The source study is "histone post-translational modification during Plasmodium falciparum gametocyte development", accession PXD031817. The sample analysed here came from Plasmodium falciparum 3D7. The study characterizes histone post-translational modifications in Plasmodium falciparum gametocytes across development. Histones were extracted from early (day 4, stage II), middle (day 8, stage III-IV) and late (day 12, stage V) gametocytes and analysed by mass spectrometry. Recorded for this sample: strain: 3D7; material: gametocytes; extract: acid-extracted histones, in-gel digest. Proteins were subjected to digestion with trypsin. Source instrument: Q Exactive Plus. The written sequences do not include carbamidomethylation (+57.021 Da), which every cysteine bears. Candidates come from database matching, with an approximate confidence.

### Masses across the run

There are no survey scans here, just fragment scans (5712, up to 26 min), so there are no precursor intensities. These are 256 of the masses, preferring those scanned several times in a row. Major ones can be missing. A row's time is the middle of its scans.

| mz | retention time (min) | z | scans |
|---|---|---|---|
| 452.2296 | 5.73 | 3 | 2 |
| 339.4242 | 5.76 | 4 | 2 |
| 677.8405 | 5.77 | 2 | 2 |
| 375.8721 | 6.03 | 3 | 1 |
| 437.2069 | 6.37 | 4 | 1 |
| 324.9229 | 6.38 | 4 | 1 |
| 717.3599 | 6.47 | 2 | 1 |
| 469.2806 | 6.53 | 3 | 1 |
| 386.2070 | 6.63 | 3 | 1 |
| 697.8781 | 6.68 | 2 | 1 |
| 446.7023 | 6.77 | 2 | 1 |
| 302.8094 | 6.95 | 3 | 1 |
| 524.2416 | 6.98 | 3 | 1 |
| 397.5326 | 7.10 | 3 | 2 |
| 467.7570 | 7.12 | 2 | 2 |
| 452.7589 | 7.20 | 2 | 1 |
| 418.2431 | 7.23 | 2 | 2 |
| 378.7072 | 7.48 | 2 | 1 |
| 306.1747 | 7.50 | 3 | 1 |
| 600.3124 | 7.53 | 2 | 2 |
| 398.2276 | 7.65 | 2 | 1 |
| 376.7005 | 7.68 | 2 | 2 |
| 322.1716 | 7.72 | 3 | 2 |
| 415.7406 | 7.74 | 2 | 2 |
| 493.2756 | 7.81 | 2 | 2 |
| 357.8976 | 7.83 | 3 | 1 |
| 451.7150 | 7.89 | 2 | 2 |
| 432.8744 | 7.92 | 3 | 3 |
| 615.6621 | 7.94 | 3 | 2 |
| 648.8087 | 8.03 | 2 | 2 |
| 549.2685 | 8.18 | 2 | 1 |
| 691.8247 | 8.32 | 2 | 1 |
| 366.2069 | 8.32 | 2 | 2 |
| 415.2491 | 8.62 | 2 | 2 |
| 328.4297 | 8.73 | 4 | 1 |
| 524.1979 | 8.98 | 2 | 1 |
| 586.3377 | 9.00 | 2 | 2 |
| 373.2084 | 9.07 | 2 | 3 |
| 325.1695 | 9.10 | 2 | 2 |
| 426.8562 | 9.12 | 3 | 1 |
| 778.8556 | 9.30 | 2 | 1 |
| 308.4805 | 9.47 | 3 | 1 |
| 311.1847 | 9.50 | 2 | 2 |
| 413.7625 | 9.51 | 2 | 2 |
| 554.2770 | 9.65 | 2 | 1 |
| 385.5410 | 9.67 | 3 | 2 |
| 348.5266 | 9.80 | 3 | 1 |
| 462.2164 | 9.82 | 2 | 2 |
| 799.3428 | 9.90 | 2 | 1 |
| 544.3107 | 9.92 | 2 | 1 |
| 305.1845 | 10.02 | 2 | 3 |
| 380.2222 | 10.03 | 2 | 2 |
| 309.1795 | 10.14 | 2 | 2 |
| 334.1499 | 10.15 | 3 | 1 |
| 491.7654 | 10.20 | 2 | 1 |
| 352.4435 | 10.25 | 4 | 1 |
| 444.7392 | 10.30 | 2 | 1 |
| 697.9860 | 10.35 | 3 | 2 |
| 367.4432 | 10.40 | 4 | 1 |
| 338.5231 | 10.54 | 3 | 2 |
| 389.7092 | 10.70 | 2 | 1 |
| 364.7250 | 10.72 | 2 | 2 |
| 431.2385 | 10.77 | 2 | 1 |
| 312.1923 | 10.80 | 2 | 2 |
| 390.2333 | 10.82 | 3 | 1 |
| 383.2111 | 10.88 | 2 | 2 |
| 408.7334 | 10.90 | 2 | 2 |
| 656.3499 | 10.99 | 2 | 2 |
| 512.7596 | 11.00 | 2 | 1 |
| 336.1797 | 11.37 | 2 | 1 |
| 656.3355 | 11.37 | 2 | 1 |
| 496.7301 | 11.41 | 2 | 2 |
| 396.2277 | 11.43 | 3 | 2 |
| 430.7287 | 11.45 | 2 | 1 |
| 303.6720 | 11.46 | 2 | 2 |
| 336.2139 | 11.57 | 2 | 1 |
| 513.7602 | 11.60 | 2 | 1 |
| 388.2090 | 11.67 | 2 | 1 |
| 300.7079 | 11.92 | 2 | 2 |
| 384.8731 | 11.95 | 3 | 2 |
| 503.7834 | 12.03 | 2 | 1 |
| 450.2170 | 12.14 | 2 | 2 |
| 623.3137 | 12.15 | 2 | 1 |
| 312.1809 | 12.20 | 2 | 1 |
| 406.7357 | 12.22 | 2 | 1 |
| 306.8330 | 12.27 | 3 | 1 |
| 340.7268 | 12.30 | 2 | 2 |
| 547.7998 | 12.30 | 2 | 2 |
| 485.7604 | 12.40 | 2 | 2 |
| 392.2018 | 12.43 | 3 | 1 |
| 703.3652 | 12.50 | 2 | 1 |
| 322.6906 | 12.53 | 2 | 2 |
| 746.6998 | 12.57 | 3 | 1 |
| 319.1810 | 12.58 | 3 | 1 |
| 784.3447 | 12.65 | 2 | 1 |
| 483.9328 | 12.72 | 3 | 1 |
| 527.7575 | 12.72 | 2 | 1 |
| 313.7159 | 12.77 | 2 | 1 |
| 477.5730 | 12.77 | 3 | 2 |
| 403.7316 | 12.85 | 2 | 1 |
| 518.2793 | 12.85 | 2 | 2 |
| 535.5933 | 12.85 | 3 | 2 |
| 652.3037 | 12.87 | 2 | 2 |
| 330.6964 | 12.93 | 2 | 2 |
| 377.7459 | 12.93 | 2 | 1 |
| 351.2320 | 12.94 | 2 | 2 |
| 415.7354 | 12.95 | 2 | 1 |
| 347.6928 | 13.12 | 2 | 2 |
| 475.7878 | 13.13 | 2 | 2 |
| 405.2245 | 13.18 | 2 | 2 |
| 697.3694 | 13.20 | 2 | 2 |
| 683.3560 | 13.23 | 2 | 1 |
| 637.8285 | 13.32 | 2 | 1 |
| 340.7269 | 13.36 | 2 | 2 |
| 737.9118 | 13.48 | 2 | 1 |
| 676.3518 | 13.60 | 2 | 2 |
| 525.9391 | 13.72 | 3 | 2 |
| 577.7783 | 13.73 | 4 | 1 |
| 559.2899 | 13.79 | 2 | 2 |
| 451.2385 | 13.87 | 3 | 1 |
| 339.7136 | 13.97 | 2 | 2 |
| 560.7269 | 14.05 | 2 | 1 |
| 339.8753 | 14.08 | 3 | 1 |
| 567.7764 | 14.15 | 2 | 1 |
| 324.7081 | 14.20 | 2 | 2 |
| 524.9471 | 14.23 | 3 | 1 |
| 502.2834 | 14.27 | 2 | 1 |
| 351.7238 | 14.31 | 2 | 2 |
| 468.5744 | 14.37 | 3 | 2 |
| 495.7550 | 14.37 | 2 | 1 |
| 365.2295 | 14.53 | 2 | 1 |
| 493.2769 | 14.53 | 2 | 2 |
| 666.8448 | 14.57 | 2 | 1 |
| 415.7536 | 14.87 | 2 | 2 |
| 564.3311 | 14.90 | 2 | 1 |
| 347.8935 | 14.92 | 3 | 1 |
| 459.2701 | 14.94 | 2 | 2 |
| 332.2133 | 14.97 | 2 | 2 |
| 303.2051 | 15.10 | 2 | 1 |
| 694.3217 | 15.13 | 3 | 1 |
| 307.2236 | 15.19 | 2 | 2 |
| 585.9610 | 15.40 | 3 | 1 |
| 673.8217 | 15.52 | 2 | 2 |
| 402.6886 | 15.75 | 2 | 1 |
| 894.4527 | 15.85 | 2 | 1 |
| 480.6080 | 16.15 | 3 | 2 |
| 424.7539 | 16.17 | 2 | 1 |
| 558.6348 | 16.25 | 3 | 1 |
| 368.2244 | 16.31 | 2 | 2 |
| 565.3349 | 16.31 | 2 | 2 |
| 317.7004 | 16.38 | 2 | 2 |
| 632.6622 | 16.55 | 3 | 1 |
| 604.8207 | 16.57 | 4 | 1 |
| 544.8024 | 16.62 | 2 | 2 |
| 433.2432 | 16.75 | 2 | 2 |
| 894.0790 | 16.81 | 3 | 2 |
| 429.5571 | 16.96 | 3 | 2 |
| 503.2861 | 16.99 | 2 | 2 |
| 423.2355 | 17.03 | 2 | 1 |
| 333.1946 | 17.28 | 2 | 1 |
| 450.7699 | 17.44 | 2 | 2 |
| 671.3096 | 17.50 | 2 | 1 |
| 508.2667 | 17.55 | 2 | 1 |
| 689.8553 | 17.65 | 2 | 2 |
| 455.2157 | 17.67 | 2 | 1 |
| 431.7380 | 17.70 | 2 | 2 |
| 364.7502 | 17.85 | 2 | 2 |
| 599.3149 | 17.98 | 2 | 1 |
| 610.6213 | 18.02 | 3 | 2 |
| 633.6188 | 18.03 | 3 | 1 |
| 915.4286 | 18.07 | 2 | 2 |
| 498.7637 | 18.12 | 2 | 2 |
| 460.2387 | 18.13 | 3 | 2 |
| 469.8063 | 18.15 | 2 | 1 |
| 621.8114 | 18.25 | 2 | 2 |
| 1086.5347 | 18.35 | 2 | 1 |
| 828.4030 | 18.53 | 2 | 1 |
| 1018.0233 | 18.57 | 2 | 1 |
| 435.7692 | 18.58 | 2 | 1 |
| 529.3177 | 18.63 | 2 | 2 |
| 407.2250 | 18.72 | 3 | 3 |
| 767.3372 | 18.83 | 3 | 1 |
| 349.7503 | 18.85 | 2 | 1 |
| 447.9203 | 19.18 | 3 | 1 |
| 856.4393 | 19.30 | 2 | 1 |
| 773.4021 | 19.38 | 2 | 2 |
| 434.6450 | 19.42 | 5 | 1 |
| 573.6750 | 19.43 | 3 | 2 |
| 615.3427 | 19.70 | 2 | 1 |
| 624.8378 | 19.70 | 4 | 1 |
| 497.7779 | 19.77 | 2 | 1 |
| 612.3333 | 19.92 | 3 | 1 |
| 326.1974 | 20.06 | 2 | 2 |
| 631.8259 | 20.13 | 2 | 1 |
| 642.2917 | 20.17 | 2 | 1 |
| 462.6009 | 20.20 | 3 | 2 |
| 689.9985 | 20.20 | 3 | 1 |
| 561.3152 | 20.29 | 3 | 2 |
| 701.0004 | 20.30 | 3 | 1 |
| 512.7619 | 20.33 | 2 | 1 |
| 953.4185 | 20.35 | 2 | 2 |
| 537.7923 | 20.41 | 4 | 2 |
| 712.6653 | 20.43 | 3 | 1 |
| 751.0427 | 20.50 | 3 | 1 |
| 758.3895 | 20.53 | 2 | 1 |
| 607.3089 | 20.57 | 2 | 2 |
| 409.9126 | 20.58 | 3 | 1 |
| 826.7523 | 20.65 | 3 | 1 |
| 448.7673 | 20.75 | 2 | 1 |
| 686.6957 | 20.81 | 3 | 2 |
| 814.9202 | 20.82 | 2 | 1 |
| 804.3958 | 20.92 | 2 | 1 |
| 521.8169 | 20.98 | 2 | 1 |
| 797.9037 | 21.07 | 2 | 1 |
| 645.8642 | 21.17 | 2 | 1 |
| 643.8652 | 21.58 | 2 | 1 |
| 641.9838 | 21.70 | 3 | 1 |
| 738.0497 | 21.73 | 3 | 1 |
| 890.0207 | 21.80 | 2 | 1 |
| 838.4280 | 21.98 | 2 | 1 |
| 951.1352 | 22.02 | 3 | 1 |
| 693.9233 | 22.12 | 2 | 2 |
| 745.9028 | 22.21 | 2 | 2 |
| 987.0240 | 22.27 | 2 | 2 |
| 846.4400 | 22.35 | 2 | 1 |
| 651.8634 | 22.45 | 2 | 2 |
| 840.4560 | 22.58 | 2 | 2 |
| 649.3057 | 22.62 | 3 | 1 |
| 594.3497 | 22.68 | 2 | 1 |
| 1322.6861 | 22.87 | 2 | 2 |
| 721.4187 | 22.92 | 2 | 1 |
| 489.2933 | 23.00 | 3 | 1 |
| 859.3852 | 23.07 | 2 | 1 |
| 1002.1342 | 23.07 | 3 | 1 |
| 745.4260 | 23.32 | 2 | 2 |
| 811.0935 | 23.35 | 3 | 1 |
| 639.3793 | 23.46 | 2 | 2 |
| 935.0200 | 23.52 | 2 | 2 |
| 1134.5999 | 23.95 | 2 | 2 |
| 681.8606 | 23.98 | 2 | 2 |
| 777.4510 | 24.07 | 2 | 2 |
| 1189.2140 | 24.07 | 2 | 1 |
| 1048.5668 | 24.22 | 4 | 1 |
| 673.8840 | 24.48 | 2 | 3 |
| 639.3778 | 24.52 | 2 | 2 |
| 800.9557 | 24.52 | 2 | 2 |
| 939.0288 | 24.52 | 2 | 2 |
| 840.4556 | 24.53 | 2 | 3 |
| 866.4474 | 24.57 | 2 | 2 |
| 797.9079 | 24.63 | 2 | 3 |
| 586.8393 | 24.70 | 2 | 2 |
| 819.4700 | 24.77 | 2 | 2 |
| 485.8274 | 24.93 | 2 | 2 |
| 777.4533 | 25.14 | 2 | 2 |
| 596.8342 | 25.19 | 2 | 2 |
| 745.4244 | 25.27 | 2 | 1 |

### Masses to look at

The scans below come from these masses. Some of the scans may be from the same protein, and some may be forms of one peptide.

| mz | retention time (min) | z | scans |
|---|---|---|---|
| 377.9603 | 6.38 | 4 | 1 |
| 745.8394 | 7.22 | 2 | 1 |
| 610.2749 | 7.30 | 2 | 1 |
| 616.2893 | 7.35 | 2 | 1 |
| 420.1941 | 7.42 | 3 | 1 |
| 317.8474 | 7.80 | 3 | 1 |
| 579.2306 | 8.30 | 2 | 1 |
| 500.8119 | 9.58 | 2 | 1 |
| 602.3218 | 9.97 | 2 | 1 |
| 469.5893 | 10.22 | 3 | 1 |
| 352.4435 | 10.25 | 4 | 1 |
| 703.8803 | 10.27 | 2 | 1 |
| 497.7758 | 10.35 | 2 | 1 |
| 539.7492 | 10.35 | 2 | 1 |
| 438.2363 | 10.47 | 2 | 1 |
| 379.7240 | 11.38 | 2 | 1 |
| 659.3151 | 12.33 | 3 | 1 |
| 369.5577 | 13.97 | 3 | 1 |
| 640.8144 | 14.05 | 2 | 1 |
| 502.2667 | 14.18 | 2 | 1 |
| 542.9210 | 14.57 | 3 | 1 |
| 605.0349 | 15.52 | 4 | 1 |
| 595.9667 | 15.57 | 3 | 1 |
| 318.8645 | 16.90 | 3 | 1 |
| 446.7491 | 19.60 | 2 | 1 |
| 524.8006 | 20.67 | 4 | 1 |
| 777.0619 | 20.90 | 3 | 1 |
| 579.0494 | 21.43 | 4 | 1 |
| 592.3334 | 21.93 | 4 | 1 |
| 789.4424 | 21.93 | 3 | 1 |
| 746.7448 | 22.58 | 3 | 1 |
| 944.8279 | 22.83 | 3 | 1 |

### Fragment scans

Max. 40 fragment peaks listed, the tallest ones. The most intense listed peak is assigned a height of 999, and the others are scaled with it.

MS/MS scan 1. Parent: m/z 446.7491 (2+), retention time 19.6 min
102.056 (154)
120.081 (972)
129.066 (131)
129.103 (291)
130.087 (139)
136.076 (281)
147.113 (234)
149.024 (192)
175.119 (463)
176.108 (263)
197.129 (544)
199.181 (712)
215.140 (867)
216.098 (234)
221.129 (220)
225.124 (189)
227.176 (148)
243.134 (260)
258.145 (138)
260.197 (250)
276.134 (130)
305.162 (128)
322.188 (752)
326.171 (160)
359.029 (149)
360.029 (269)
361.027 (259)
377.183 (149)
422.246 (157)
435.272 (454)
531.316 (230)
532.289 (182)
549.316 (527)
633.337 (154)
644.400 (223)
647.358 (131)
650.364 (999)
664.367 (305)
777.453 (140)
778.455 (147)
Interpretation: ELTNIFR
Reliability: 0.98
Protein: Proliferating cell nuclear antigen 1 (PCNA1, P61074)
Fragment ions: y1 175.119, y2 322.188, y3 435.272, y4 549.316, y5 650.364, b2 243.134, y2-NH3 305.162, y4-NH3 532.289, y5-NH3 633.337, b2-H2O 225.124, b3-H2O 326.171, a1 102.056, a2 215.140, TN internal 216.098, Imm-F 120.081

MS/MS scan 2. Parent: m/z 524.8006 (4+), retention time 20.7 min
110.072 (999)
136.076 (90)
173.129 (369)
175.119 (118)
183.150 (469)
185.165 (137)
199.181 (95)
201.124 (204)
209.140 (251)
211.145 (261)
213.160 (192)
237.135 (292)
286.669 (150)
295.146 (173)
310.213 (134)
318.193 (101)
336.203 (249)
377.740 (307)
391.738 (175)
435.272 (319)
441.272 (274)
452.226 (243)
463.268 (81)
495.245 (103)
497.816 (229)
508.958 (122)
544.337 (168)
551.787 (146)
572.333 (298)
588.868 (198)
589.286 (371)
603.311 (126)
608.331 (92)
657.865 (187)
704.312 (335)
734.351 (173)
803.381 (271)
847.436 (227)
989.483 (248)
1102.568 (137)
Interpretation: HVVVHPIVLLSVVDHYNR
Reliability: 0.99
Protein: 26S proteasome regulatory subunit RPN8, putative (PF3D7_0912900, Q8I323)
Fragment ions: y1 175.119, y3 452.226, y4 589.286, y4^2 295.146, y5 704.312, y6 803.381, y8 989.483, y8^2 495.245, y9 1102.568, y9^2 551.787, y10^2 608.331, y11^2 657.865, y13^3 508.958, b2 237.135, b3 336.203, b4 435.272, b5 572.333, b5^2 286.669, b7^2 391.738, b8^2 441.272, b9^2 497.816, b3-H2O 318.193, b11-H2O^2 588.868, a2 209.140, a5 544.337, LS-CO internal 173.129, PI-CO internal 183.150, IV-CO internal 185.165, LS internal 201.124, PI internal 211.145, IV internal 213.160, PIV internal 310.213, Imm-H 110.072, Imm-Y 136.076

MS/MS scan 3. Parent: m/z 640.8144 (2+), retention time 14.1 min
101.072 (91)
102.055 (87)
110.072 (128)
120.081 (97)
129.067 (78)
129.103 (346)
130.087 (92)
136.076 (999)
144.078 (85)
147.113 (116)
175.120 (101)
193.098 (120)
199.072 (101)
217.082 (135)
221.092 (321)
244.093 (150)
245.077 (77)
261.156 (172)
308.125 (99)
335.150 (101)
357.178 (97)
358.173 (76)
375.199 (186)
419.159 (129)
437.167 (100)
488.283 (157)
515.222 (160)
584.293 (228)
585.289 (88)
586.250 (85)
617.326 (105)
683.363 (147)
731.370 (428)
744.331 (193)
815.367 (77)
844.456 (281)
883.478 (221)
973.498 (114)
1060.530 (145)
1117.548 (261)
Interpretation: YGSEINELNNK
Reliability: 0.90
Protein: Structural maintenance of chromosomes protein 3 homolog (PFD0685c, Q8I1U7)
Fragment ions: y1 147.113, y2 261.156, y3 375.199, y4 488.283, y5 617.326, y6 731.370, y7 844.456, y8 973.498, y9 1060.530, y10 1117.548, b2 221.092, b3 308.125, b4 437.167, y1-H2O 129.103, y1-NH3 130.087, y3-NH3 358.173, b4-H2O 419.159, a2 193.098, SE-H2O internal 199.072, SE internal 217.082, NE internal 244.093, EIN internal 357.178, Imm-E 102.055, Imm-Y 136.076
Probable second peptide in the scan: RQDDATGAGQDSENEVSLVSGHQR (4+), giving y1 175.120, b4 515.222, y5 584.293, y6 683.363, b7 744.331, b8 815.367, y8 883.478

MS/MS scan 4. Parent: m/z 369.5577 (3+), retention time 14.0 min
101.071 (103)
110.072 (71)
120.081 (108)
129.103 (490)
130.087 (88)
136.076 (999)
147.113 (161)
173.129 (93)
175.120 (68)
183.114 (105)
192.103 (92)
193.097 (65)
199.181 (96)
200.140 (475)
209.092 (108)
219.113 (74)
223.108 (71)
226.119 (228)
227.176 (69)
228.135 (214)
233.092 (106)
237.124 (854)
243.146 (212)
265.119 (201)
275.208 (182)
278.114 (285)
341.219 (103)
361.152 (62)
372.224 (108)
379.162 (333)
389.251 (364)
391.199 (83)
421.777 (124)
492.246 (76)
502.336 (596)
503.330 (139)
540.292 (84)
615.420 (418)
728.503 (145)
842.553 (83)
Interpretation: TYNLLINKK
Reliability: 0.99
Protein: YOP1-like protein, putative (PF3D7_1358700, Q8IDB8)
Fragment ions: y1 147.113, y2 275.208, y3 389.251, y4 502.336, y5 615.420, y6 728.503, y7 842.553, y7^2 421.777, b2 265.119, b3 379.162, b4 492.246, y1-H2O 129.103, y1-NH3 130.087, y3-NH3 372.224, b3-H2O 361.152, a2 237.124, LL-CO internal 199.181, NL-CO internal 200.140, LL internal 227.176, NL internal 228.135, NK internal 243.146, YN internal 278.114, NLL internal 341.219, YNL internal 391.199, Imm-Y 136.076

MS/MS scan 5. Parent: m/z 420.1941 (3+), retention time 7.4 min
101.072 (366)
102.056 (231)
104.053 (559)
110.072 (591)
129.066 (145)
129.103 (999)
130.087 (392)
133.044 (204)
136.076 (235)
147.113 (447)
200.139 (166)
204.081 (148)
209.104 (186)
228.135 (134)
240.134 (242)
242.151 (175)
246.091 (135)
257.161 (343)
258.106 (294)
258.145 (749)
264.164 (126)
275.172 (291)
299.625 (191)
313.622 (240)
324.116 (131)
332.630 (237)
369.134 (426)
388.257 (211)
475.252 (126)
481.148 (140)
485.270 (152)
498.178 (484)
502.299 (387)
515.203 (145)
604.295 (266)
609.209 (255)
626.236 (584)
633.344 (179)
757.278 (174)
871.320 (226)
Interpretation: CAHEQMNIQK
Reliability: 0.99
Protein: Nucleosome assembly protein (PF3D7_0919000, Q8I2W3)
Fragment ions: y1 147.113, y2 275.172, y3 388.257, y4 502.299, y5 633.344, b3 369.134, b4 498.178, b5 626.236, b5^2 313.622, b6 757.278, b7 871.320, y1-H2O 129.103, y1-NH3 130.087, y2-H2O 257.161, y2-NH3 258.145, y4-NH3 485.270, b5-NH3 609.209, a1 133.044, a2 204.081, NI-CO internal 200.139, AH internal 209.104, NI internal 228.135, IQ internal 242.151, MN internal 246.091, Imm-Q 101.072, Imm-E 102.056, Imm-M 104.053, Imm-H 110.072

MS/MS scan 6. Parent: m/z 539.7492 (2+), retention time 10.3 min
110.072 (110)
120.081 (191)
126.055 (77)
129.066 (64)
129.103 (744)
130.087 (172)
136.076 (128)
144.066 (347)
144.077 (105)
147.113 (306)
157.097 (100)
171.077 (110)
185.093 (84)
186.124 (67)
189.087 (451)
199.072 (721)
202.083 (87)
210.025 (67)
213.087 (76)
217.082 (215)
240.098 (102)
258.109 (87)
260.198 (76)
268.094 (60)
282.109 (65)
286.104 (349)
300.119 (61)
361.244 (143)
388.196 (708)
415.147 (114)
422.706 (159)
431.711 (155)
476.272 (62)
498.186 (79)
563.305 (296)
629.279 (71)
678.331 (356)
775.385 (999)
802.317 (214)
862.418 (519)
Interpretation: DTSPDSDTLK
Reliability: 0.99
Protein: Proliferating cell nuclear antigen 1 (PCNA1, P61074)
Fragment ions: y1 147.113, y2 260.198, y3 361.244, y4 476.272, y5 563.305, y6 678.331, y7 775.385, y7^2 388.196, y8 862.418, y8^2 431.711, b2 217.082, y1-H2O 129.103, y1-NH3 130.087, y8-H2O^2 422.706, b2-H2O 199.072, b3-H2O 286.104, b5-H2O 498.186, a2 189.087, SP-CO internal 157.097, SP internal 185.093, PD internal 213.087, SPD-H2O internal 282.109, SPD internal 300.119, PDSD internal 415.147, PDSDTL internal 629.279

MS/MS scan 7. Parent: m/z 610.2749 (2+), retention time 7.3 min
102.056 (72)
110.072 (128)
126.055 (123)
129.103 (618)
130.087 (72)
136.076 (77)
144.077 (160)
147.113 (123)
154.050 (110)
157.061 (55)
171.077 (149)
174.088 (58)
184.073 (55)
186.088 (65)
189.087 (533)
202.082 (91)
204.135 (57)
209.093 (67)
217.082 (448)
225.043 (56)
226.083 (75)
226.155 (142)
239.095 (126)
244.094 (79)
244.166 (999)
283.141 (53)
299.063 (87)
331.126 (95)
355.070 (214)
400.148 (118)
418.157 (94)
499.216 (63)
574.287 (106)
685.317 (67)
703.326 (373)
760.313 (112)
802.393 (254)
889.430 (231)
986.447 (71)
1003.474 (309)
Interpretation: SENSVENTDPK
Reliability: 0.99
Protein: Nucleosome assembly protein (PF3D7_0919000, Q8I2W3)
Fragment ions: y1 147.113, y2 244.166, y5 574.287, y6 703.326, y7 802.393, y8 889.430, y9 1003.474, b2 217.082, b3 331.126, b4 418.157, b7 760.313, y1-H2O 129.103, y1-NH3 130.087, y2-H2O 226.155, y6-H2O 685.317, y9-NH3 986.447, b4-H2O 400.148, b5-H2O 499.216, a2 189.087, NS-CO internal 174.088, NS-H2O internal 184.073, NS internal 202.082, EN-H2O internal 226.083, EN internal 244.094, Imm-E 102.056

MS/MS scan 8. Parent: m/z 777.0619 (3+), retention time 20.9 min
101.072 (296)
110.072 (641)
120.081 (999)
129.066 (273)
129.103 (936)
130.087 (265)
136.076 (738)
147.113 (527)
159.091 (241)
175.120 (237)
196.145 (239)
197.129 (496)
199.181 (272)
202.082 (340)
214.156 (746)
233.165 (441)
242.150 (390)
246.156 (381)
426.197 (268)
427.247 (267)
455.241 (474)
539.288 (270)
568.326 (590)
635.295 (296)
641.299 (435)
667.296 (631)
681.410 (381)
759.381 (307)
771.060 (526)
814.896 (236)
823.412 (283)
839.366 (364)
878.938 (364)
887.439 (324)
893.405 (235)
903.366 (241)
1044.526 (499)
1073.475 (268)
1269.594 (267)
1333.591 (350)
Interpretation: LFGHLILTTPYGIM[Oxidation]DHEEAR
Reliability: 0.90
Protein: 40S ribosomal protein S15A, putative (PF3D7_0316800, O77395)
Fragment ions: y1 175.120, y2 246.156, y5 641.299, y7 903.366, y9 1073.475, y11 1333.591, y11^2 667.296, b4 455.241, b5 568.326, b6 681.410, y7-CH4SO 839.366, y11-CH4SO 1269.594, y11-CH4SO^2 635.295, a2 233.165, a4 427.247, precursor-H2O^3 771.060, Imm-H 110.072, Imm-F 120.081, Imm-Y 136.076

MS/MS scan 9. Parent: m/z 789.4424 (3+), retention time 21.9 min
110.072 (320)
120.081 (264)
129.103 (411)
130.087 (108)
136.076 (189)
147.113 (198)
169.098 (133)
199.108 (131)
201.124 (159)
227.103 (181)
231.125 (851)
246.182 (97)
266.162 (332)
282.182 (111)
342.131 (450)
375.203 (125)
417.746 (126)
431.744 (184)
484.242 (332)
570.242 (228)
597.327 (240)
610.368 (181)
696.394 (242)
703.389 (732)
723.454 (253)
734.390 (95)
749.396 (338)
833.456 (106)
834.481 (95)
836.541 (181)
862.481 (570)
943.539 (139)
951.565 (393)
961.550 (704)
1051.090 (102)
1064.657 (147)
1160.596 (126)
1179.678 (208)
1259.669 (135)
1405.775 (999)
Interpretation: KHPALSDIVPEDIDILNHLVK
Reliability: 0.99
Protein: Nucleosome assembly protein (PF3D7_0919000, Q8I2W3)
Fragment ions: y1 147.113, y2 246.182, y5 610.368, y6 723.454, y7 836.541, y8 951.565, y9 1064.657, y10 1179.678, y12 1405.775, y12^2 703.389, y19^2 1051.090, b2 266.162, b7 749.396, b7^2 375.203, b8 862.481, b8^2 431.744, b9 961.550, y1-H2O 129.103, y1-NH3 130.087, b9-H2O 943.539, a8 834.481, PA internal 169.098, PE-CO internal 199.108, LS internal 201.124, PE internal 227.103, PAL internal 282.182, PED internal 342.131, PALSD internal 484.242, PEDID internal 570.242, PALSDI internal 597.327, Imm-H 110.072

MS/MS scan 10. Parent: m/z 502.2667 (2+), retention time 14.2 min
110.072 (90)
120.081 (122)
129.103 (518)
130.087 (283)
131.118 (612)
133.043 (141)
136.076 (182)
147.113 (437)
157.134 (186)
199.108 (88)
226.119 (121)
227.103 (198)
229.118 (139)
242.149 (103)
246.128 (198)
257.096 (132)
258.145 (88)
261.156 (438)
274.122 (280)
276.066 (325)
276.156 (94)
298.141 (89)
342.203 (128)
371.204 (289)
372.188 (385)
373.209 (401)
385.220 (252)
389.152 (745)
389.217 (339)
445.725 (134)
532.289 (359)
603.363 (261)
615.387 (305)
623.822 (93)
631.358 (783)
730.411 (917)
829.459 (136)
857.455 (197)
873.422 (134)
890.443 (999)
Interpretation: ICDLIQNK
Reliability: 0.99
Protein: YOP1-like protein, putative (PF3D7_1358700, Q8IDB8)
Fragment ions: y1 147.113, y2 261.156, y3 389.217, y5 615.387, y6 730.411, y7 890.443, y7^2 445.725, b2 274.122, b3 389.152, y1-H2O 129.103, y1-NH3 130.087, y3-H2O 371.204, y3-NH3 372.188, y7-NH3 873.422, a2 246.128, DL internal 229.118, IQ internal 242.149, CD internal 276.066, DLI internal 342.203, Imm-C(cam) 133.043
Probable second peptide in the scan: RLDFVPEK (2+), giving y2 276.156, y3 373.209, b3 385.220, b4 532.289, b5 631.358, b7 857.455

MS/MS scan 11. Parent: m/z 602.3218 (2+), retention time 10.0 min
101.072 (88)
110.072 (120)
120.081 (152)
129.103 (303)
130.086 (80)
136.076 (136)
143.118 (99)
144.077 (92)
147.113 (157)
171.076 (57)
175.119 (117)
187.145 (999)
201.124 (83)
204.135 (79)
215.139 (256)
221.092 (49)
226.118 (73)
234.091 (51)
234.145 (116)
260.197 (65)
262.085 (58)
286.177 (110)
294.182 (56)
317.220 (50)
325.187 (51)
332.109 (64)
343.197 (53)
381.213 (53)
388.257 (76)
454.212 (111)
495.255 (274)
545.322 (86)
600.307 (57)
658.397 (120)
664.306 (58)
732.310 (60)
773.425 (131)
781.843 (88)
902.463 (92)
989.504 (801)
Interpretation: TISEDIQNKR
Reliability: 0.99
Protein: Structural maintenance of chromosomes protein 3 homolog (PFD0685c, Q8I1U7)
Fragment ions: y1 175.119, y4 545.322, y5 658.397, y6 773.425, y7 902.463, y8 989.504, y8^2 495.255, b2 215.139, a2 187.145, IS internal 201.124, SED internal 332.109, Imm-Q 101.072

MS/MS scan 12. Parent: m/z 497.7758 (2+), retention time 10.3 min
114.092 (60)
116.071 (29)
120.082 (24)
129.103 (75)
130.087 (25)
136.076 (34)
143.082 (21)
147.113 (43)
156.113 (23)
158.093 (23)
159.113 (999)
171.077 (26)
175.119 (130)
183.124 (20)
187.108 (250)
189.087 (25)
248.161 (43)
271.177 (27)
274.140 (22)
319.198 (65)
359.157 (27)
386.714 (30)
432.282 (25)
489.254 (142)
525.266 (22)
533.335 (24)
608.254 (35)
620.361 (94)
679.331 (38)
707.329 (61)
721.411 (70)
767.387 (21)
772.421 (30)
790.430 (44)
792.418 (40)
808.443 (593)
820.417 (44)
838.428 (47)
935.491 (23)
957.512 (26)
Interpretation: SVSTSTLATK
Reliability: 0.99
Protein: 26S proteasome regulatory subunit RPN8, putative (PF3D7_0912900, Q8I323)
Fragment ions: y1 147.113, y2 248.161, y3 319.198, y4 432.282, y5 533.335, y6 620.361, y7 721.411, y8 808.443, b2 187.108, b3 274.140, y1-H2O 129.103, y1-NH3 130.087, y8-H2O 790.430, a2 159.113, ST-H2O internal 171.077, ST internal 189.087

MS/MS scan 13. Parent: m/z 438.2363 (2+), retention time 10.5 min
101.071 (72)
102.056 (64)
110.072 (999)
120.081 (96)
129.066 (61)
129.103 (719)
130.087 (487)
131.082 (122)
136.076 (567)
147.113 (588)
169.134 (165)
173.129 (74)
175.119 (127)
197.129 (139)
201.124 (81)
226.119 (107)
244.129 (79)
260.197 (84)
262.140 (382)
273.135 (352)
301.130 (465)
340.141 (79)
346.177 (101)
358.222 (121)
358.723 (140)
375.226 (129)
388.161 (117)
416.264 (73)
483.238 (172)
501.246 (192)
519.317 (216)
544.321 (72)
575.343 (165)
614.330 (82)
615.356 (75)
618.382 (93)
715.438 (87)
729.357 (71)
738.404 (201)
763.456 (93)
Interpretation: HYSIIDK
Reliability: 0.99
Protein: YOP1-like protein, putative (PF3D7_1358700, Q8IDB8)
Fragment ions: y1 147.113, y2 262.140, y3 375.226, y5 575.343, y6 738.404, b2 301.130, b3 388.161, b4 501.246, b5 614.330, b6 729.357, y1-H2O 129.103, y1-NH3 130.087, y2-H2O 244.129, b4-H2O 483.238, a2 273.135, SI-CO internal 173.129, SI internal 201.124, Imm-H 110.072, Imm-Y 136.076

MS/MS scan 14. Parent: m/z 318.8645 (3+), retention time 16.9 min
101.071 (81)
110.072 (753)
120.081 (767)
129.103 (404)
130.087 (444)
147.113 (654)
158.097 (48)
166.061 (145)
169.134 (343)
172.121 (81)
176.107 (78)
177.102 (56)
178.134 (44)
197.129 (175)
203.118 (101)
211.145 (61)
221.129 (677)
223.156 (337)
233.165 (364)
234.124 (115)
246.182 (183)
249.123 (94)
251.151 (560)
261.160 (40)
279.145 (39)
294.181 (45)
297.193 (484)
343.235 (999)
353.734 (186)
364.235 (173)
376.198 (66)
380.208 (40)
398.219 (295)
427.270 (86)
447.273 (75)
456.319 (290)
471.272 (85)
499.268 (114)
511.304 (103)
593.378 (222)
Interpretation: TFIHIPVK
Reliability: 0.99
Protein: 26S proteasome regulatory subunit RPN8, putative (PF3D7_0912900, Q8I323)
Fragment ions: y1 147.113, y2 246.182, y3 343.235, y3^2 172.121, y4 456.319, y5 593.378, y5^2 297.193, y6^2 353.734, y7^2 427.270, b2 249.123, b4 499.268, y1-H2O 129.103, y1-NH3 130.087, a2 221.129, a4 471.272, PV-CO internal 169.134, PV internal 197.129, IP internal 211.145, IH-CO internal 223.156, FI-CO internal 233.165, IH internal 251.151, FI internal 261.160, IHI internal 364.235, FIH internal 398.219, HIPV internal 447.273, FIHI internal 511.304, Imm-H 110.072, Imm-F 120.081

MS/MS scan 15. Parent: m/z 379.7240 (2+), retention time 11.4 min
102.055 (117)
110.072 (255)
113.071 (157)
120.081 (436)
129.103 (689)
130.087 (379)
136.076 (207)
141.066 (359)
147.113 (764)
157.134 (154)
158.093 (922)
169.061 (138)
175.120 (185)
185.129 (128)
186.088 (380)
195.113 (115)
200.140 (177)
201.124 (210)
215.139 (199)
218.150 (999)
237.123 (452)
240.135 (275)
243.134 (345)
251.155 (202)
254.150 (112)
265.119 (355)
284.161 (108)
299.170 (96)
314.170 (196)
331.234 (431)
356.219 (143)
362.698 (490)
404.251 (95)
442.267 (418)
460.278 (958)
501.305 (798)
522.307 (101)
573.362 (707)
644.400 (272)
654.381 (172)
Interpretation: NAIEIAK
Reliability: 0.99
Protein: Pyruvate kinase (PF3D7_0626800, C6KTA4)
Fragment ions: y1 147.113, y2 218.150, y3 331.234, y4 460.278, y5 573.362, y6 644.400, b2 186.088, b3 299.170, y1-H2O 129.103, y1-NH3 130.087, y2-H2O 200.140, y2-NH3 201.124, y4-H2O 442.267, b2-NH3 169.061, a2 158.093, AI-CO internal 157.134, AI internal 185.129, IE-CO internal 215.139, IE internal 243.134, AIE internal 314.170, IEI internal 356.219, Imm-E 102.055

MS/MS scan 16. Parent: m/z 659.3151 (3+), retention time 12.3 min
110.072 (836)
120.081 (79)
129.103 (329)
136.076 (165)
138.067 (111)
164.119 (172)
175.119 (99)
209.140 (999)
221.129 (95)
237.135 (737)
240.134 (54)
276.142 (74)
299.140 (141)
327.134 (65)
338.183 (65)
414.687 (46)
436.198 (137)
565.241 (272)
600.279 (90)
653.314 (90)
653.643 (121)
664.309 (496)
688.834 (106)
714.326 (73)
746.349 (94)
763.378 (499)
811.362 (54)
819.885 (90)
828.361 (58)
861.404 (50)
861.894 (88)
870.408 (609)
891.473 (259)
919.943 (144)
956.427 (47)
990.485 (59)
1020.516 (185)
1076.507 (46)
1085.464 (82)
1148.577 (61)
Interpretation: HVTFDNNQEKVVECTR
Reliability: 0.99
Protein: Nucleosome assembly protein (PF3D7_0919000, Q8I2W3)
Fragment ions: y1 175.119, y3 436.198, y4 565.241, y5 664.309, y6 763.378, y7 891.473, y8 1020.516, y9 1148.577, y11^2 688.834, y12^2 746.349, y13^2 819.885, y14^2 870.408, y15^2 919.943, b2 237.135, b3 338.183, b5 600.279, b6 714.326, b7 828.361, b7^2 414.687, b8 956.427, b9 1085.464, y13-NH3^2 811.362, y14-H2O^2 861.404, y14-NH3^2 861.894, a2 209.140, precursor-H2O^3 653.314, precursor-NH3^3 653.643, Imm-H 110.072, Imm-F 120.081

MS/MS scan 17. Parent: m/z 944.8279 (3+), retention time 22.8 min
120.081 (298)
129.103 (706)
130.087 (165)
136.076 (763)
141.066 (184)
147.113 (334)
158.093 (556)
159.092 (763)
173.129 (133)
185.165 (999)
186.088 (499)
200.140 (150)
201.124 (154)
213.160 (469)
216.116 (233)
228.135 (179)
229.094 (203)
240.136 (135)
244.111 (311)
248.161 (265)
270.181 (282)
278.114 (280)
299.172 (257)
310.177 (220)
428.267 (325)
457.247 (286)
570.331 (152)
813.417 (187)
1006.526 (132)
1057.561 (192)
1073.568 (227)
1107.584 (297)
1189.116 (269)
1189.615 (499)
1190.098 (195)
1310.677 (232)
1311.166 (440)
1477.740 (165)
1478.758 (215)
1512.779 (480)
Interpretation: IVGWYTTGSNIKPNDIFINEIFYK
Reliability: 0.99
Protein: 26S proteasome regulatory subunit RPN8, putative (PF3D7_0912900, Q8I323)
Fragment ions: y1 147.113, y2 310.177, y3 457.247, y4 570.331, y6 813.417, y8 1073.568, y12 1512.779, y17^2 1006.526, y19^2 1107.584, y20^2 1189.116, y22^2 1310.677, b2 213.160, b3 270.181, y1-H2O 129.103, y1-NH3 130.087, a2 185.165, NI-CO internal 200.140, GW-CO internal 216.116, NI internal 228.135, GW internal 244.111, Imm-F 120.081, Imm-Y 136.076, Imm-W 159.092, y20^2 iso1 1189.615

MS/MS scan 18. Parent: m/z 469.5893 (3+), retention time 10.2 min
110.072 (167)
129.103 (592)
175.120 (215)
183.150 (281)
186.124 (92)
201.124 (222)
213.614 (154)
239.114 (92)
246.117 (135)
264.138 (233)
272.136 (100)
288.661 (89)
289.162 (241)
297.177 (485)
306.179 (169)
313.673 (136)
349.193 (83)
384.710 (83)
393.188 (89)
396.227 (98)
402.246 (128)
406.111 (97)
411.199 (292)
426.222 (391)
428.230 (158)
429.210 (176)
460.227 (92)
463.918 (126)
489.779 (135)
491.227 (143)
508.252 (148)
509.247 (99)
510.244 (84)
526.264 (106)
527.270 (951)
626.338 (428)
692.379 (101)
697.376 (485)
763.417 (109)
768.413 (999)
Interpretation: EGKNPIAAVTHNR
Reliability: 0.99
Protein: Nucleosome assembly protein (PF3D7_0919000, Q8I2W3)
Fragment ions: y1 175.120, y2 289.162, y3 426.222, y3^2 213.614, y4 527.270, y4^2 264.138, y5 626.338, y5^2 313.673, y6 697.376, y6^2 349.193, y7 768.413, y7^2 384.710, y9^2 489.779, b4 429.210, b5 526.264, y2-NH3 272.136, y4-NH3 510.244, b4-H2O 411.199, b5-H2O 508.252, b7-H2O 692.379, b8-H2O 763.417, precursor-NH3^3 463.918, GK internal 186.124, VT internal 201.124, TH internal 239.114, NPIA internal 396.227, Imm-H 110.072

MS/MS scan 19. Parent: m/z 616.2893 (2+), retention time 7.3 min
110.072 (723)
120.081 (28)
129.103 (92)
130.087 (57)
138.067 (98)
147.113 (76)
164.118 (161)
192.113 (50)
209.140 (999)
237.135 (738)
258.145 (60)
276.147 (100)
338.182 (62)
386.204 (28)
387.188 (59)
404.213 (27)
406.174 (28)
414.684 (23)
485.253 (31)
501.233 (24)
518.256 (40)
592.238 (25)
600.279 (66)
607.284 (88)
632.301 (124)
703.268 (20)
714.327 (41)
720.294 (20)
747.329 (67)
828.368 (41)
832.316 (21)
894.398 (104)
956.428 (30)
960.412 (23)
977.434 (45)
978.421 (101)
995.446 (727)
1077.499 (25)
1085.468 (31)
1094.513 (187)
Against scan 16, the neutral mass is about 744.36 Da lighter. Recurring here: that scan's b2, b3, b5, b6, b7, b7^2, b8 and b9. Shifted by that mass: that scan's y7 to 147.113 (y1 here), y9 to 404.213 (y3 here).
Interpretation: HVTFDNNQEK
Reliability: 0.99
Protein: Nucleosome assembly protein (PF3D7_0919000, Q8I2W3)
Fragment ions: y1 147.113, y3 404.213, y4 518.256, y5 632.301, y6 747.329, y7 894.398, y8 995.446, y9 1094.513, b2 237.135, b3 338.182, b4 485.253, b5 600.279, b6 714.327, b7 828.368, b7^2 414.684, b8 956.428, b9 1085.468, y1-H2O 129.103, y1-NH3 130.087, y2-H2O 258.145, y3-H2O 386.204, y3-NH3 387.188, y4-NH3 501.233, y8-H2O 977.434, y8-NH3 978.421, b7-NH3^2 406.174, a2 209.140, precursor-H2O^2 607.284, Imm-H 110.072, Imm-F 120.081

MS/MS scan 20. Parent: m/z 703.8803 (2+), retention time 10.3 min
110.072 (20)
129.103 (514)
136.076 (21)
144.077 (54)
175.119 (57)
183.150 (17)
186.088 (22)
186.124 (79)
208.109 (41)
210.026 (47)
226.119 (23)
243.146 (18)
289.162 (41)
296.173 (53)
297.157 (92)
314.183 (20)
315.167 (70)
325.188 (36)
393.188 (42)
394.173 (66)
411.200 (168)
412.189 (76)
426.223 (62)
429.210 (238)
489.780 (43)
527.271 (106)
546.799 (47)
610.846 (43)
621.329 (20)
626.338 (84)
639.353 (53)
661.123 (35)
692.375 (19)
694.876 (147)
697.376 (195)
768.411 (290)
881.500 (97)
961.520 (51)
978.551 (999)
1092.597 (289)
Same neutral mass as scan 18, in a different charge state and at about the same time. Shared peaks include scan 18's y1, y2, y3, y4, y5, y6, y7 and y9^2.
Interpretation: EGKNPIAAVTHNR
Reliability: 0.99
Protein: Nucleosome assembly protein (PF3D7_0919000, Q8I2W3)
Fragment ions: y1 175.119, y2 289.162, y3 426.223, y4 527.271, y5 626.338, y6 697.376, y7 768.411, y8 881.500, y9 978.551, y9^2 489.780, y10 1092.597, y10^2 546.799, y11^2 610.846, b3 315.167, b4 429.210, b6 639.353, y9-NH3 961.520, b3-H2O 297.157, b4-H2O 411.200, b4-NH3 412.189, b6-H2O 621.329, b7-H2O 692.375, precursor-H2O^2 694.876, GK internal 186.124, KN internal 243.146, NPI internal 325.188, Imm-H 110.072

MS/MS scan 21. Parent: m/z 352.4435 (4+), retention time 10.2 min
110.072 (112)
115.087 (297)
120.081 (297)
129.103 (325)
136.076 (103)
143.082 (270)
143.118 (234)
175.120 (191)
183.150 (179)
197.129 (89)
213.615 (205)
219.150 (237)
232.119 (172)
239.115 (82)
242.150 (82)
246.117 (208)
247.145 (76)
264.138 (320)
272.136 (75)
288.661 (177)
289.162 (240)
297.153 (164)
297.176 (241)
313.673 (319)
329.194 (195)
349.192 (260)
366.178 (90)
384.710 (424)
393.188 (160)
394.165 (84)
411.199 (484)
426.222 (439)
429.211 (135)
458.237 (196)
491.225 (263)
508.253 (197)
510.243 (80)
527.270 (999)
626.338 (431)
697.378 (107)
The same neutral mass as scan 20, at another charge and at about the same time. Shared peaks include scan 20's b4, y1, y2, y3, y4, y5 and y6.
Interpretation: EGKNPIAAVTHNR
Reliability: 0.99
Protein: Nucleosome assembly protein (PF3D7_0919000, Q8I2W3)
Fragment ions: y1 175.120, y2 289.162, y3 426.222, y3^2 213.615, y4 527.270, y4^2 264.138, y5 626.338, y5^2 313.673, y6 697.378, y6^2 349.192, y7^2 384.710, b4 429.211, y2-NH3 272.136, y4-NH3 510.243, b3-H2O 297.153, b4-H2O 411.199, b5-H2O 508.253, AA-CO internal 115.087, AA internal 143.082, TH internal 239.115, AAV internal 242.150, Imm-H 110.072

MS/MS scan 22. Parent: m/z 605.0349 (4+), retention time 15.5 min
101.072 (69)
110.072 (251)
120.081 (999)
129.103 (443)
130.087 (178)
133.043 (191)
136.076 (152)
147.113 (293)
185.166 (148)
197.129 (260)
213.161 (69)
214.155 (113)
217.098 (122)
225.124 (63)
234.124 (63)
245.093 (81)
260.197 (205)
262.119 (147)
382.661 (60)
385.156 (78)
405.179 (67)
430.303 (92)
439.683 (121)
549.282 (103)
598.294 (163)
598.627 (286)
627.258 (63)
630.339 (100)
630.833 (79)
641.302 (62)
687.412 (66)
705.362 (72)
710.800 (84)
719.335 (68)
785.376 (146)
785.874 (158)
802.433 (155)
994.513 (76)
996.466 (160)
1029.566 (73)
Interpretation: FNFSHGSHEDHKEMFNNVLK
Reliability: 0.90
Protein: Pyruvate kinase (PF3D7_0626800, C6KTA4)
Fragment ions: y1 147.113, y2 260.197, y8 994.513, y10^2 630.339, y16^3 641.302, y18^3 719.335, b2 262.119, y1-H2O 129.103, y1-NH3 130.087, y17-NH3^2 996.466, b2-NH3 245.093, a2 234.124, VL-CO internal 185.166, VL internal 213.161, Imm-H 110.072, Imm-F 120.081

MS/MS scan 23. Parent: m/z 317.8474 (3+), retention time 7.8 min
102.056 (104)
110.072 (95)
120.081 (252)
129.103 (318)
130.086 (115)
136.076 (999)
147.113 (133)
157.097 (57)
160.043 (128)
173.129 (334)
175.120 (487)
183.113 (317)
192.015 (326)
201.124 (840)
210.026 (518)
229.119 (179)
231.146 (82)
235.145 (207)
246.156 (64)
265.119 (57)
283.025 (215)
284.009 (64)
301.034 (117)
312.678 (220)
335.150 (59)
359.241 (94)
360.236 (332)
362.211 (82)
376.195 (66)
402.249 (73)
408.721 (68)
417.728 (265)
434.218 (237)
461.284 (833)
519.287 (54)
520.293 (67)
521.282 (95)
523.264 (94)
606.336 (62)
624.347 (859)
Interpretation: VEVYTGKR
Reliability: 0.99
Protein: RNA-binding protein, putative (PF3D7_1360900.1, C0H5J5)
Fragment ions: y1 175.120, y3 360.236, y4 461.284, y4^2 231.146, y5 624.347, y5^2 312.678, y6^2 362.211, b2 229.119, y5-H2O 606.336, y7-H2O^2 417.728, a2 201.124, YT internal 265.119, Imm-E 102.056, Imm-Y 136.076

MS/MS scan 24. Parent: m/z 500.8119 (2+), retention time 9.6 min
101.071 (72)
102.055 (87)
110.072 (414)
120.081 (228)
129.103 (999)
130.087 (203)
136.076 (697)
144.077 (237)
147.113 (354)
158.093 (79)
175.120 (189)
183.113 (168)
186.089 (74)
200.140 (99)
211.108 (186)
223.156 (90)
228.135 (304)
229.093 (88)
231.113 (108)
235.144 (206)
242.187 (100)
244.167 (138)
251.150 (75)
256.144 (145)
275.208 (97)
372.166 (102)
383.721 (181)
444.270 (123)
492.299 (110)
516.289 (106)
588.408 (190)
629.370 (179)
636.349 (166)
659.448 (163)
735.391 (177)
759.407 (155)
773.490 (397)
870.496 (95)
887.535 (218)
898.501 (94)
Interpretation: LNNASILKK
Reliability: 0.99
Protein: Proliferating cell nuclear antigen 1 (PCNA1, P61074)
Fragment ions: y1 147.113, y2 275.208, y5 588.408, y6 659.448, y7 773.490, y8 887.535, y8^2 444.270, b2 228.135, y1-H2O 129.103, y1-NH3 130.087, b2-NH3 211.108, a2 200.140, precursor-NH3^2 492.299

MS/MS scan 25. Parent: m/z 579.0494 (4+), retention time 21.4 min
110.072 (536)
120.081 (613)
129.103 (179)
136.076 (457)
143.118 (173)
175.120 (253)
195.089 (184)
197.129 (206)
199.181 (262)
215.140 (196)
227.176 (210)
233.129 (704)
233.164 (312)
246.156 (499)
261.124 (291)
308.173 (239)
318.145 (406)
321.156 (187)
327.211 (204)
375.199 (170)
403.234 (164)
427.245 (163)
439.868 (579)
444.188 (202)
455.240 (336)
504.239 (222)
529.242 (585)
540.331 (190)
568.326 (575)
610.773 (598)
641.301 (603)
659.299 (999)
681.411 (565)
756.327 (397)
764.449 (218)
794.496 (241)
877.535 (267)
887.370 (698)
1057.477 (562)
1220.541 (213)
Compared with scan 8, the neutral mass is about 16.00 Da lighter. Shared peaks include that scan's b4, b5, b6, y1, y2 and y5. Shifted by that mass, divided by the ion's charge: that scan's y7 to 887.370, y9 to 1057.477, y11^2 to 659.299.
Interpretation: LFGHLILTTPYGIMDHEEAR
Reliability: 0.99
Protein: 40S ribosomal protein S15A, putative (PF3D7_0316800, O77395)
Fragment ions: y1 175.120, y2 246.156, y3 375.199, y4 504.239, y5 641.301, y5^2 321.156, y6 756.327, y7 887.370, y7^2 444.188, y9 1057.477, y9^2 529.242, y10 1220.541, y10^2 610.773, y11^2 659.299, y11^3 439.868, b4 455.240, b5 568.326, b6 681.411, b7 794.496, b8-H2O 877.535, a2 233.164, a4 427.245, a5 540.331, GH internal 195.089, LT-H2O internal 197.129, LI-CO internal 199.181, LT internal 215.140, LI internal 227.176, PY-CO internal 233.129, PY internal 261.124, GHL internal 308.173, PYG internal 318.145, Imm-H 110.072, Imm-F 120.081, Imm-Y 136.076

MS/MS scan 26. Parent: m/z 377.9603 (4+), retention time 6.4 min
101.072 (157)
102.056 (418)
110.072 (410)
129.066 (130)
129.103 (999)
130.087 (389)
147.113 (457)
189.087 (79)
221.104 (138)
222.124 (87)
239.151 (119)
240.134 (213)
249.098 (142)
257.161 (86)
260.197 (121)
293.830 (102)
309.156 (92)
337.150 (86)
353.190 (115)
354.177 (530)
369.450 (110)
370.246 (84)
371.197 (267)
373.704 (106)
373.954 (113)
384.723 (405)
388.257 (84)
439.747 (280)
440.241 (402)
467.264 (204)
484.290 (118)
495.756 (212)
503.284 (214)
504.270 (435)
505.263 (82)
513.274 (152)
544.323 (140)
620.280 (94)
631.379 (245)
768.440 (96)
Interpretation: KQNLEQHKDQLK
Reliability: 0.99
Protein: Structural maintenance of chromosomes protein 3 homolog (PFD0685c, Q8I1U7)
Fragment ions: y1 147.113, y2 260.197, y3 388.257, y4 503.284, y5 631.379, y6 768.440, y6^2 384.723, y8^2 513.274, b2 257.161, b4 484.290, y1-H2O 129.103, y1-NH3 130.087, y3-H2O 370.246, y7-H2O^2 439.747, y7-NH3^2 440.241, y8-H2O^2 504.270, b2-H2O 239.151, b2-NH3 240.134, b3-H2O 353.190, b3-NH3 354.177, b4-NH3 467.264, precursor-NH3^4 373.704, Imm-Q 101.072, Imm-E 102.056, Imm-H 110.072, precursor-NH3^4 iso1 373.954

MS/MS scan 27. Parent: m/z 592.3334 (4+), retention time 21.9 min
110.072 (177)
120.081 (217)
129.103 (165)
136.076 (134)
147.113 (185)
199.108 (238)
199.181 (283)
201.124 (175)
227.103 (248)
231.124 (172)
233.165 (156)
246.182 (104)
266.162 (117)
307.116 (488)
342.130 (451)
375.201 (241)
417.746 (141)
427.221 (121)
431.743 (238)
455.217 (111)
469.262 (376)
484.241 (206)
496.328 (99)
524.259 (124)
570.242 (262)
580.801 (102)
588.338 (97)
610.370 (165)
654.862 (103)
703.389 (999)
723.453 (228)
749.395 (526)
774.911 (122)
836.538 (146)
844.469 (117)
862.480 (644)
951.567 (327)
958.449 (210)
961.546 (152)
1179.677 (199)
Same neutral mass as scan 9, at another charge and at about the same time. Shared peaks include scan 9's y1, y2, y5, y6, y7, y8, y10 and y12^2.
Interpretation: KHPALSDIVPEDIDILNHLVK
Reliability: 0.99
Protein: Nucleosome assembly protein (PF3D7_0919000, Q8I2W3)
Fragment ions: y1 147.113, y2 246.182, y4 496.328, y5 610.370, y6 723.453, y7 836.538, y8 951.567, y10 1179.677, y11^2 654.862, y12^2 703.389, y12^3 469.262, b2 266.162, b7 749.395, b7^2 375.201, b8 862.480, b8^2 431.743, b9 961.546, y1-H2O 129.103, b8-H2O 844.469, PE-CO internal 199.108, LS internal 201.124, PE internal 227.103, PED internal 342.130, PEDI internal 455.217, PALSD internal 484.241, PEDID internal 570.242, Imm-H 110.072

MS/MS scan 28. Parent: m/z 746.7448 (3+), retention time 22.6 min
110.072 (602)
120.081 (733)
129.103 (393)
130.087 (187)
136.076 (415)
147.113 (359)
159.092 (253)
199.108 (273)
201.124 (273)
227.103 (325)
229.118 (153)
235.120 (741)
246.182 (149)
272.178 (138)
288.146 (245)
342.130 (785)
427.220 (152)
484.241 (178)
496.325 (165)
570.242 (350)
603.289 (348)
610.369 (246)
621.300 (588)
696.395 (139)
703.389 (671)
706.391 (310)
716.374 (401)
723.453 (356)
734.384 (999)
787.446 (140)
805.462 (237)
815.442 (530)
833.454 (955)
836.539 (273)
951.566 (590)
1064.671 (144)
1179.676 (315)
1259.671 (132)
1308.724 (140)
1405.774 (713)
Against scan 27, this peptide measures about 128.09 Da lighter. Shared peaks include scan 27's y2, y4, y5, y6, y7, y8, y10 and y12^2. Shifted by that mass: scan 27's b7 to 621.300 (b6 here), b8 to 734.384 (b7 here), b9 to 833.454 (b8 here).
Interpretation: HPALSDIVPEDIDILNHLVK
Reliability: 0.99
Protein: Nucleosome assembly protein (PF3D7_0919000, Q8I2W3)
Fragment ions: y1 147.113, y2 246.182, y4 496.325, y5 610.369, y6 723.453, y7 836.539, y8 951.566, y10 1179.676, y11 1308.724, y12 1405.774, y12^2 703.389, b2 235.120, b6 621.300, b7 734.384, b8 833.454, y1-H2O 129.103, y1-NH3 130.087, b3-H2O 288.146, b6-H2O 603.289, b7-H2O 716.374, b8-H2O 815.442, a7 706.391, a8 805.462, PE-CO internal 199.108, LS internal 201.124, PE internal 227.103, DI internal 229.118, PED internal 342.130, PALSD internal 484.241, PEDID internal 570.242, Imm-H 110.072

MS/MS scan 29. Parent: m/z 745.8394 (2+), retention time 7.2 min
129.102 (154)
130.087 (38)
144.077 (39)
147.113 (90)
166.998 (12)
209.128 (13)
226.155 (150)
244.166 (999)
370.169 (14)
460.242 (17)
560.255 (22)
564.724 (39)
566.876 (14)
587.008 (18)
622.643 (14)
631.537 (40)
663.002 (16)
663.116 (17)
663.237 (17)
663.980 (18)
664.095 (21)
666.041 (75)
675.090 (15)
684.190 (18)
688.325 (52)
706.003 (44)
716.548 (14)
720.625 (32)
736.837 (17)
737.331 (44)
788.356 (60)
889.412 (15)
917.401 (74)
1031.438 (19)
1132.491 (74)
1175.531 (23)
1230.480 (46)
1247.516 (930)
Against scan 7, the neutral mass is about 271.13 Da heavier. Recurring here: scan 7's y1 and y2. Moved by the same mass: scan 7's b7 to 1031.438 (b9 here).
Interpretation: DRSENSVENTDPK
Reliability: 0.99
Protein: Nucleosome assembly protein (PF3D7_0919000, Q8I2W3)
Fragment ions: y1 147.113, y2 244.166, y4 460.242, y12^2 688.325, b7 788.356, b8 917.401, b9 1031.438, b10 1132.491, b11 1247.516, y1-H2O 129.102, y1-NH3 130.087, y2-H2O 226.155, b11-NH3 1230.480, precursor-H2O^2 736.837, precursor-NH3^2 737.331

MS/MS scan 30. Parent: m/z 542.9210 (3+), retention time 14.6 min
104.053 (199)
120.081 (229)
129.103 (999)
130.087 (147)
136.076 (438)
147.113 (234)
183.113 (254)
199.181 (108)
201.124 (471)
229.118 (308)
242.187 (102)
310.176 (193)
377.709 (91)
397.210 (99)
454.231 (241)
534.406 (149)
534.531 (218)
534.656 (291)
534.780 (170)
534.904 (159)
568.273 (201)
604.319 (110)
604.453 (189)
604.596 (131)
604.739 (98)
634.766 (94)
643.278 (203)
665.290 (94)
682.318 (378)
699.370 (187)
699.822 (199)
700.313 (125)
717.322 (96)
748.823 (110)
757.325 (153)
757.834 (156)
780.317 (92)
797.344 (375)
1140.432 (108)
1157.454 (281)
Interpretation: LDLKDNMDNNGSYK
Reliability: 0.99
Protein: Nucleosome assembly protein (PF3D7_0919000, Q8I2W3)
Fragment ions: y1 147.113, y2 310.176, y3 397.210, y4 454.231, y5 568.273, y6 682.318, y7 797.344, y10 1157.454, y11^2 643.278, y12^2 699.822, b2 229.118, b6 699.370, y1-H2O 129.103, y1-NH3 130.087, y6-NH3 665.290, y7-NH3 780.317, y10-NH3 1140.432, y11-NH3^2 634.766, y13-NH3^2 748.823, a2 201.124, LK internal 242.187, Imm-M 104.053, Imm-Y 136.076

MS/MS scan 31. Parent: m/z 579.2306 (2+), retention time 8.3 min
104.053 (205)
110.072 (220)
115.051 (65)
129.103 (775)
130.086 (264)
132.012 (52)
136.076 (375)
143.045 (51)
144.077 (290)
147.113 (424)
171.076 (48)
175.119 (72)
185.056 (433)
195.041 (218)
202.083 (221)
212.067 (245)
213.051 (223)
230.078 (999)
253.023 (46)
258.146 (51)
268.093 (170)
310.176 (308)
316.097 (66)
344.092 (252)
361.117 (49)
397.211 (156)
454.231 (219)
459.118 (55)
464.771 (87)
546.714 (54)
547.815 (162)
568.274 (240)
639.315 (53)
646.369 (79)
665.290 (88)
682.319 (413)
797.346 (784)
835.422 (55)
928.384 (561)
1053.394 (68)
Against scan 30, the neutral mass is about 469.29 Da lighter. Recurring here: scan 30's y1, y2, y3, y4, y5, y6 and y7. Moved by the same mass: that scan's b6 to 230.078 (b2 here).
Interpretation: DNMDNNGSYK
Reliability: 0.99
Protein: Nucleosome assembly protein (PF3D7_0919000, Q8I2W3)
Fragment ions: y1 147.113, y2 310.176, y3 397.211, y4 454.231, y5 568.274, y6 682.319, y7 797.346, y8 928.384, b2 230.078, b3 361.117, y1-H2O 129.103, y1-NH3 130.086, y6-NH3 665.290, b2-H2O 212.067, b2-NH3 213.051, b3-NH3 344.092, b4-NH3 459.118, a2 202.083, Imm-M 104.053, Imm-Y 136.076

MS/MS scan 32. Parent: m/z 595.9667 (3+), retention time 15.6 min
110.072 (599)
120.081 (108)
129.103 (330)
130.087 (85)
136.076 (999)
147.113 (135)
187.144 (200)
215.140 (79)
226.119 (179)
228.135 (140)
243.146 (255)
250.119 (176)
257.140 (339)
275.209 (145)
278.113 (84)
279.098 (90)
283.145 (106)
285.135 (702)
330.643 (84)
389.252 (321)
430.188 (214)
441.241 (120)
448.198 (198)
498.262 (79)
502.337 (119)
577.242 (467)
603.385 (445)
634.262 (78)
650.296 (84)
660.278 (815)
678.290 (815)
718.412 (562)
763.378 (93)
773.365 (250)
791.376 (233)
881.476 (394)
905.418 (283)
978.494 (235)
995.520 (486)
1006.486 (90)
Interpretation: HFYETINYDTINKK
Reliability: 0.99
Protein: Uncharacterized protein (PF3D7_0422600, Q8IFP0)
Fragment ions: y1 147.113, y2 275.209, y3 389.252, y4 502.337, y5 603.385, y6 718.412, y7 881.476, y7^2 441.241, y8 995.520, y8^2 498.262, b2 285.135, b3 448.198, b4 577.242, b5 678.290, b6 791.376, b7 905.418, y1-H2O 129.103, y1-NH3 130.087, y8-NH3 978.494, b3-H2O 430.188, b5-H2O 660.278, b5-H2O^2 330.643, b6-H2O 773.365, a2 257.140, a5 650.296, a6 763.378, TI-CO internal 187.144, TI internal 215.140, IN internal 228.135, NK internal 243.146, NY-CO internal 250.119, NY internal 278.113, YD internal 279.098, Imm-H 110.072, Imm-F 120.081, Imm-Y 136.076

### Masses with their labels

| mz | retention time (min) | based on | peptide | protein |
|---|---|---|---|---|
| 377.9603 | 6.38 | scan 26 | KQNLEQHKDQLK | PFD0685c |
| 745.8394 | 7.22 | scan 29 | DRSENSVENTDPK | Nucleosome assembly protein (Q8I2W3) |
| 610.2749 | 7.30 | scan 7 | SENSVENTDPK | Nucleosome assembly protein (Q8I2W3) |
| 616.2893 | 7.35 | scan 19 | HVTFDNNQEK | Nucleosome assembly protein (Q8I2W3) |
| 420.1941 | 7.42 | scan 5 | CAHEQMNIQK | Nucleosome assembly protein (Q8I2W3) |
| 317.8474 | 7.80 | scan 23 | VEVYTGKR | RNA-binding protein, putative (C0H5J5) |
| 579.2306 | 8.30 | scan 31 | DNMDNNGSYK | Nucleosome assembly protein (Q8I2W3) |
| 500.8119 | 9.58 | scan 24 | LNNASILKK | PCNA1 |
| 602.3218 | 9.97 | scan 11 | TISEDIQNKR | PFD0685c |
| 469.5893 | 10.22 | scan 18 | EGKNPIAAVTHNR | Nucleosome assembly protein (Q8I2W3) |
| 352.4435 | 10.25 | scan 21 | EGKNPIAAVTHNR | Nucleosome assembly protein (Q8I2W3) |
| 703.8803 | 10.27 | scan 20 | EGKNPIAAVTHNR | Nucleosome assembly protein (Q8I2W3) |
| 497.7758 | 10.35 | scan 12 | SVSTSTLATK | 26S proteasome regulatory subunit RPN8, putative (Q8I323) |
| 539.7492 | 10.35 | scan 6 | DTSPDSDTLK | PCNA1 |
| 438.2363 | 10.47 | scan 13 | HYSIIDK | YOP1-like protein, putative (Q8IDB8) |
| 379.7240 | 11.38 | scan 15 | NAIEIAK | Pyruvate kinase (C6KTA4) |
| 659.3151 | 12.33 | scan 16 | HVTFDNNQEKVVECTR | Nucleosome assembly protein (Q8I2W3) |
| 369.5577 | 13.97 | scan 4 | TYNLLINKK | YOP1-like protein, putative (Q8IDB8) |
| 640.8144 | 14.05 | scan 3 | YGSEINELNNK | PFD0685c |
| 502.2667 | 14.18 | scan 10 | ICDLIQNK | YOP1-like protein, putative (Q8IDB8) |
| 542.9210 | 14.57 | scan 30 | LDLKDNMDNNGSYK | Nucleosome assembly protein (Q8I2W3) |
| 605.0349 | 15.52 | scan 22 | FNFSHGSHEDHKEMFNNVLK | Pyruvate kinase (C6KTA4) |
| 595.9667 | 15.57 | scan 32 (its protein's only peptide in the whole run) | HFYETINYDTINKK | Uncharacterized protein (Q8IFP0) (rests on one peptide) |
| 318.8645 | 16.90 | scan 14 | TFIHIPVK | 26S proteasome regulatory subunit RPN8, putative (Q8I323) |
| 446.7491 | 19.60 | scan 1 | ELTNIFR | PCNA1 |
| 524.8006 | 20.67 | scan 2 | HVVVHPIVLLSVVDHYNR | 26S proteasome regulatory subunit RPN8, putative (Q8I323) |
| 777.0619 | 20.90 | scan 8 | LFGHLILTTPYGIM[Oxidation]DHEEAR | 40S ribosomal protein S15A, putative (O77395) |
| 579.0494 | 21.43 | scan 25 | LFGHLILTTPYGIMDHEEAR | 40S ribosomal protein S15A, putative (O77395) |
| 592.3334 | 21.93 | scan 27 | KHPALSDIVPEDIDILNHLVK | Nucleosome assembly protein (Q8I2W3) |
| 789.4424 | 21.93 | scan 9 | KHPALSDIVPEDIDILNHLVK | Nucleosome assembly protein (Q8I2W3) |
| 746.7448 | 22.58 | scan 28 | HPALSDIVPEDIDILNHLVK | Nucleosome assembly protein (Q8I2W3) |
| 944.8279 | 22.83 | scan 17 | IVGWYTTGSNIKPNDIFINEIFYK | 26S proteasome regulatory subunit RPN8, putative (Q8I323) |

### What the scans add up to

- Scans 1, 6 and 24: 3 peptides of Proliferating cell nuclear antigen 1 (PCNA1, P61074). These scans cover residues 6-14, 145-151 and 245-254 of its 274 residues.
- Scans 2, 12, 14 and 17: 4 peptides of 26S proteasome regulatory subunit RPN8, putative (PF3D7_0912900, Q8I323). These scans cover residues 21-38, 103-126, 165-172 and 192-201 of its 338 residues.
- Scans 3, 11 and 26: 3 peptides of Structural maintenance of chromosomes protein 3 homolog (PFD0685c, Q8I1U7). These scans cover residues 286-295, 432-442 and 747-758 of its 1193 residues.
- Scans 4, 10 and 13: 3 peptides of YOP1-like protein, putative (PF3D7_1358700, Q8IDB8). These scans cover residues 27-35, 106-112 and 114-121 of its 153 residues.
- Scans 5, 7, 9, 16, 18, 19, 20, 21, 27, 28, 29, 30 and 31: 10 peptides of Nucleosome assembly protein (PF3D7_0919000, Q8I2W3). These scans cover residues 4-16, 47-56, 86-120, 141-156 and 161-173 of its 269 residues.
- Scans 15 and 22: 2 peptides of Pyruvate kinase (PF3D7_0626800, C6KTA4). These scans cover residues 68-87 and 471-477 of its 511 residues.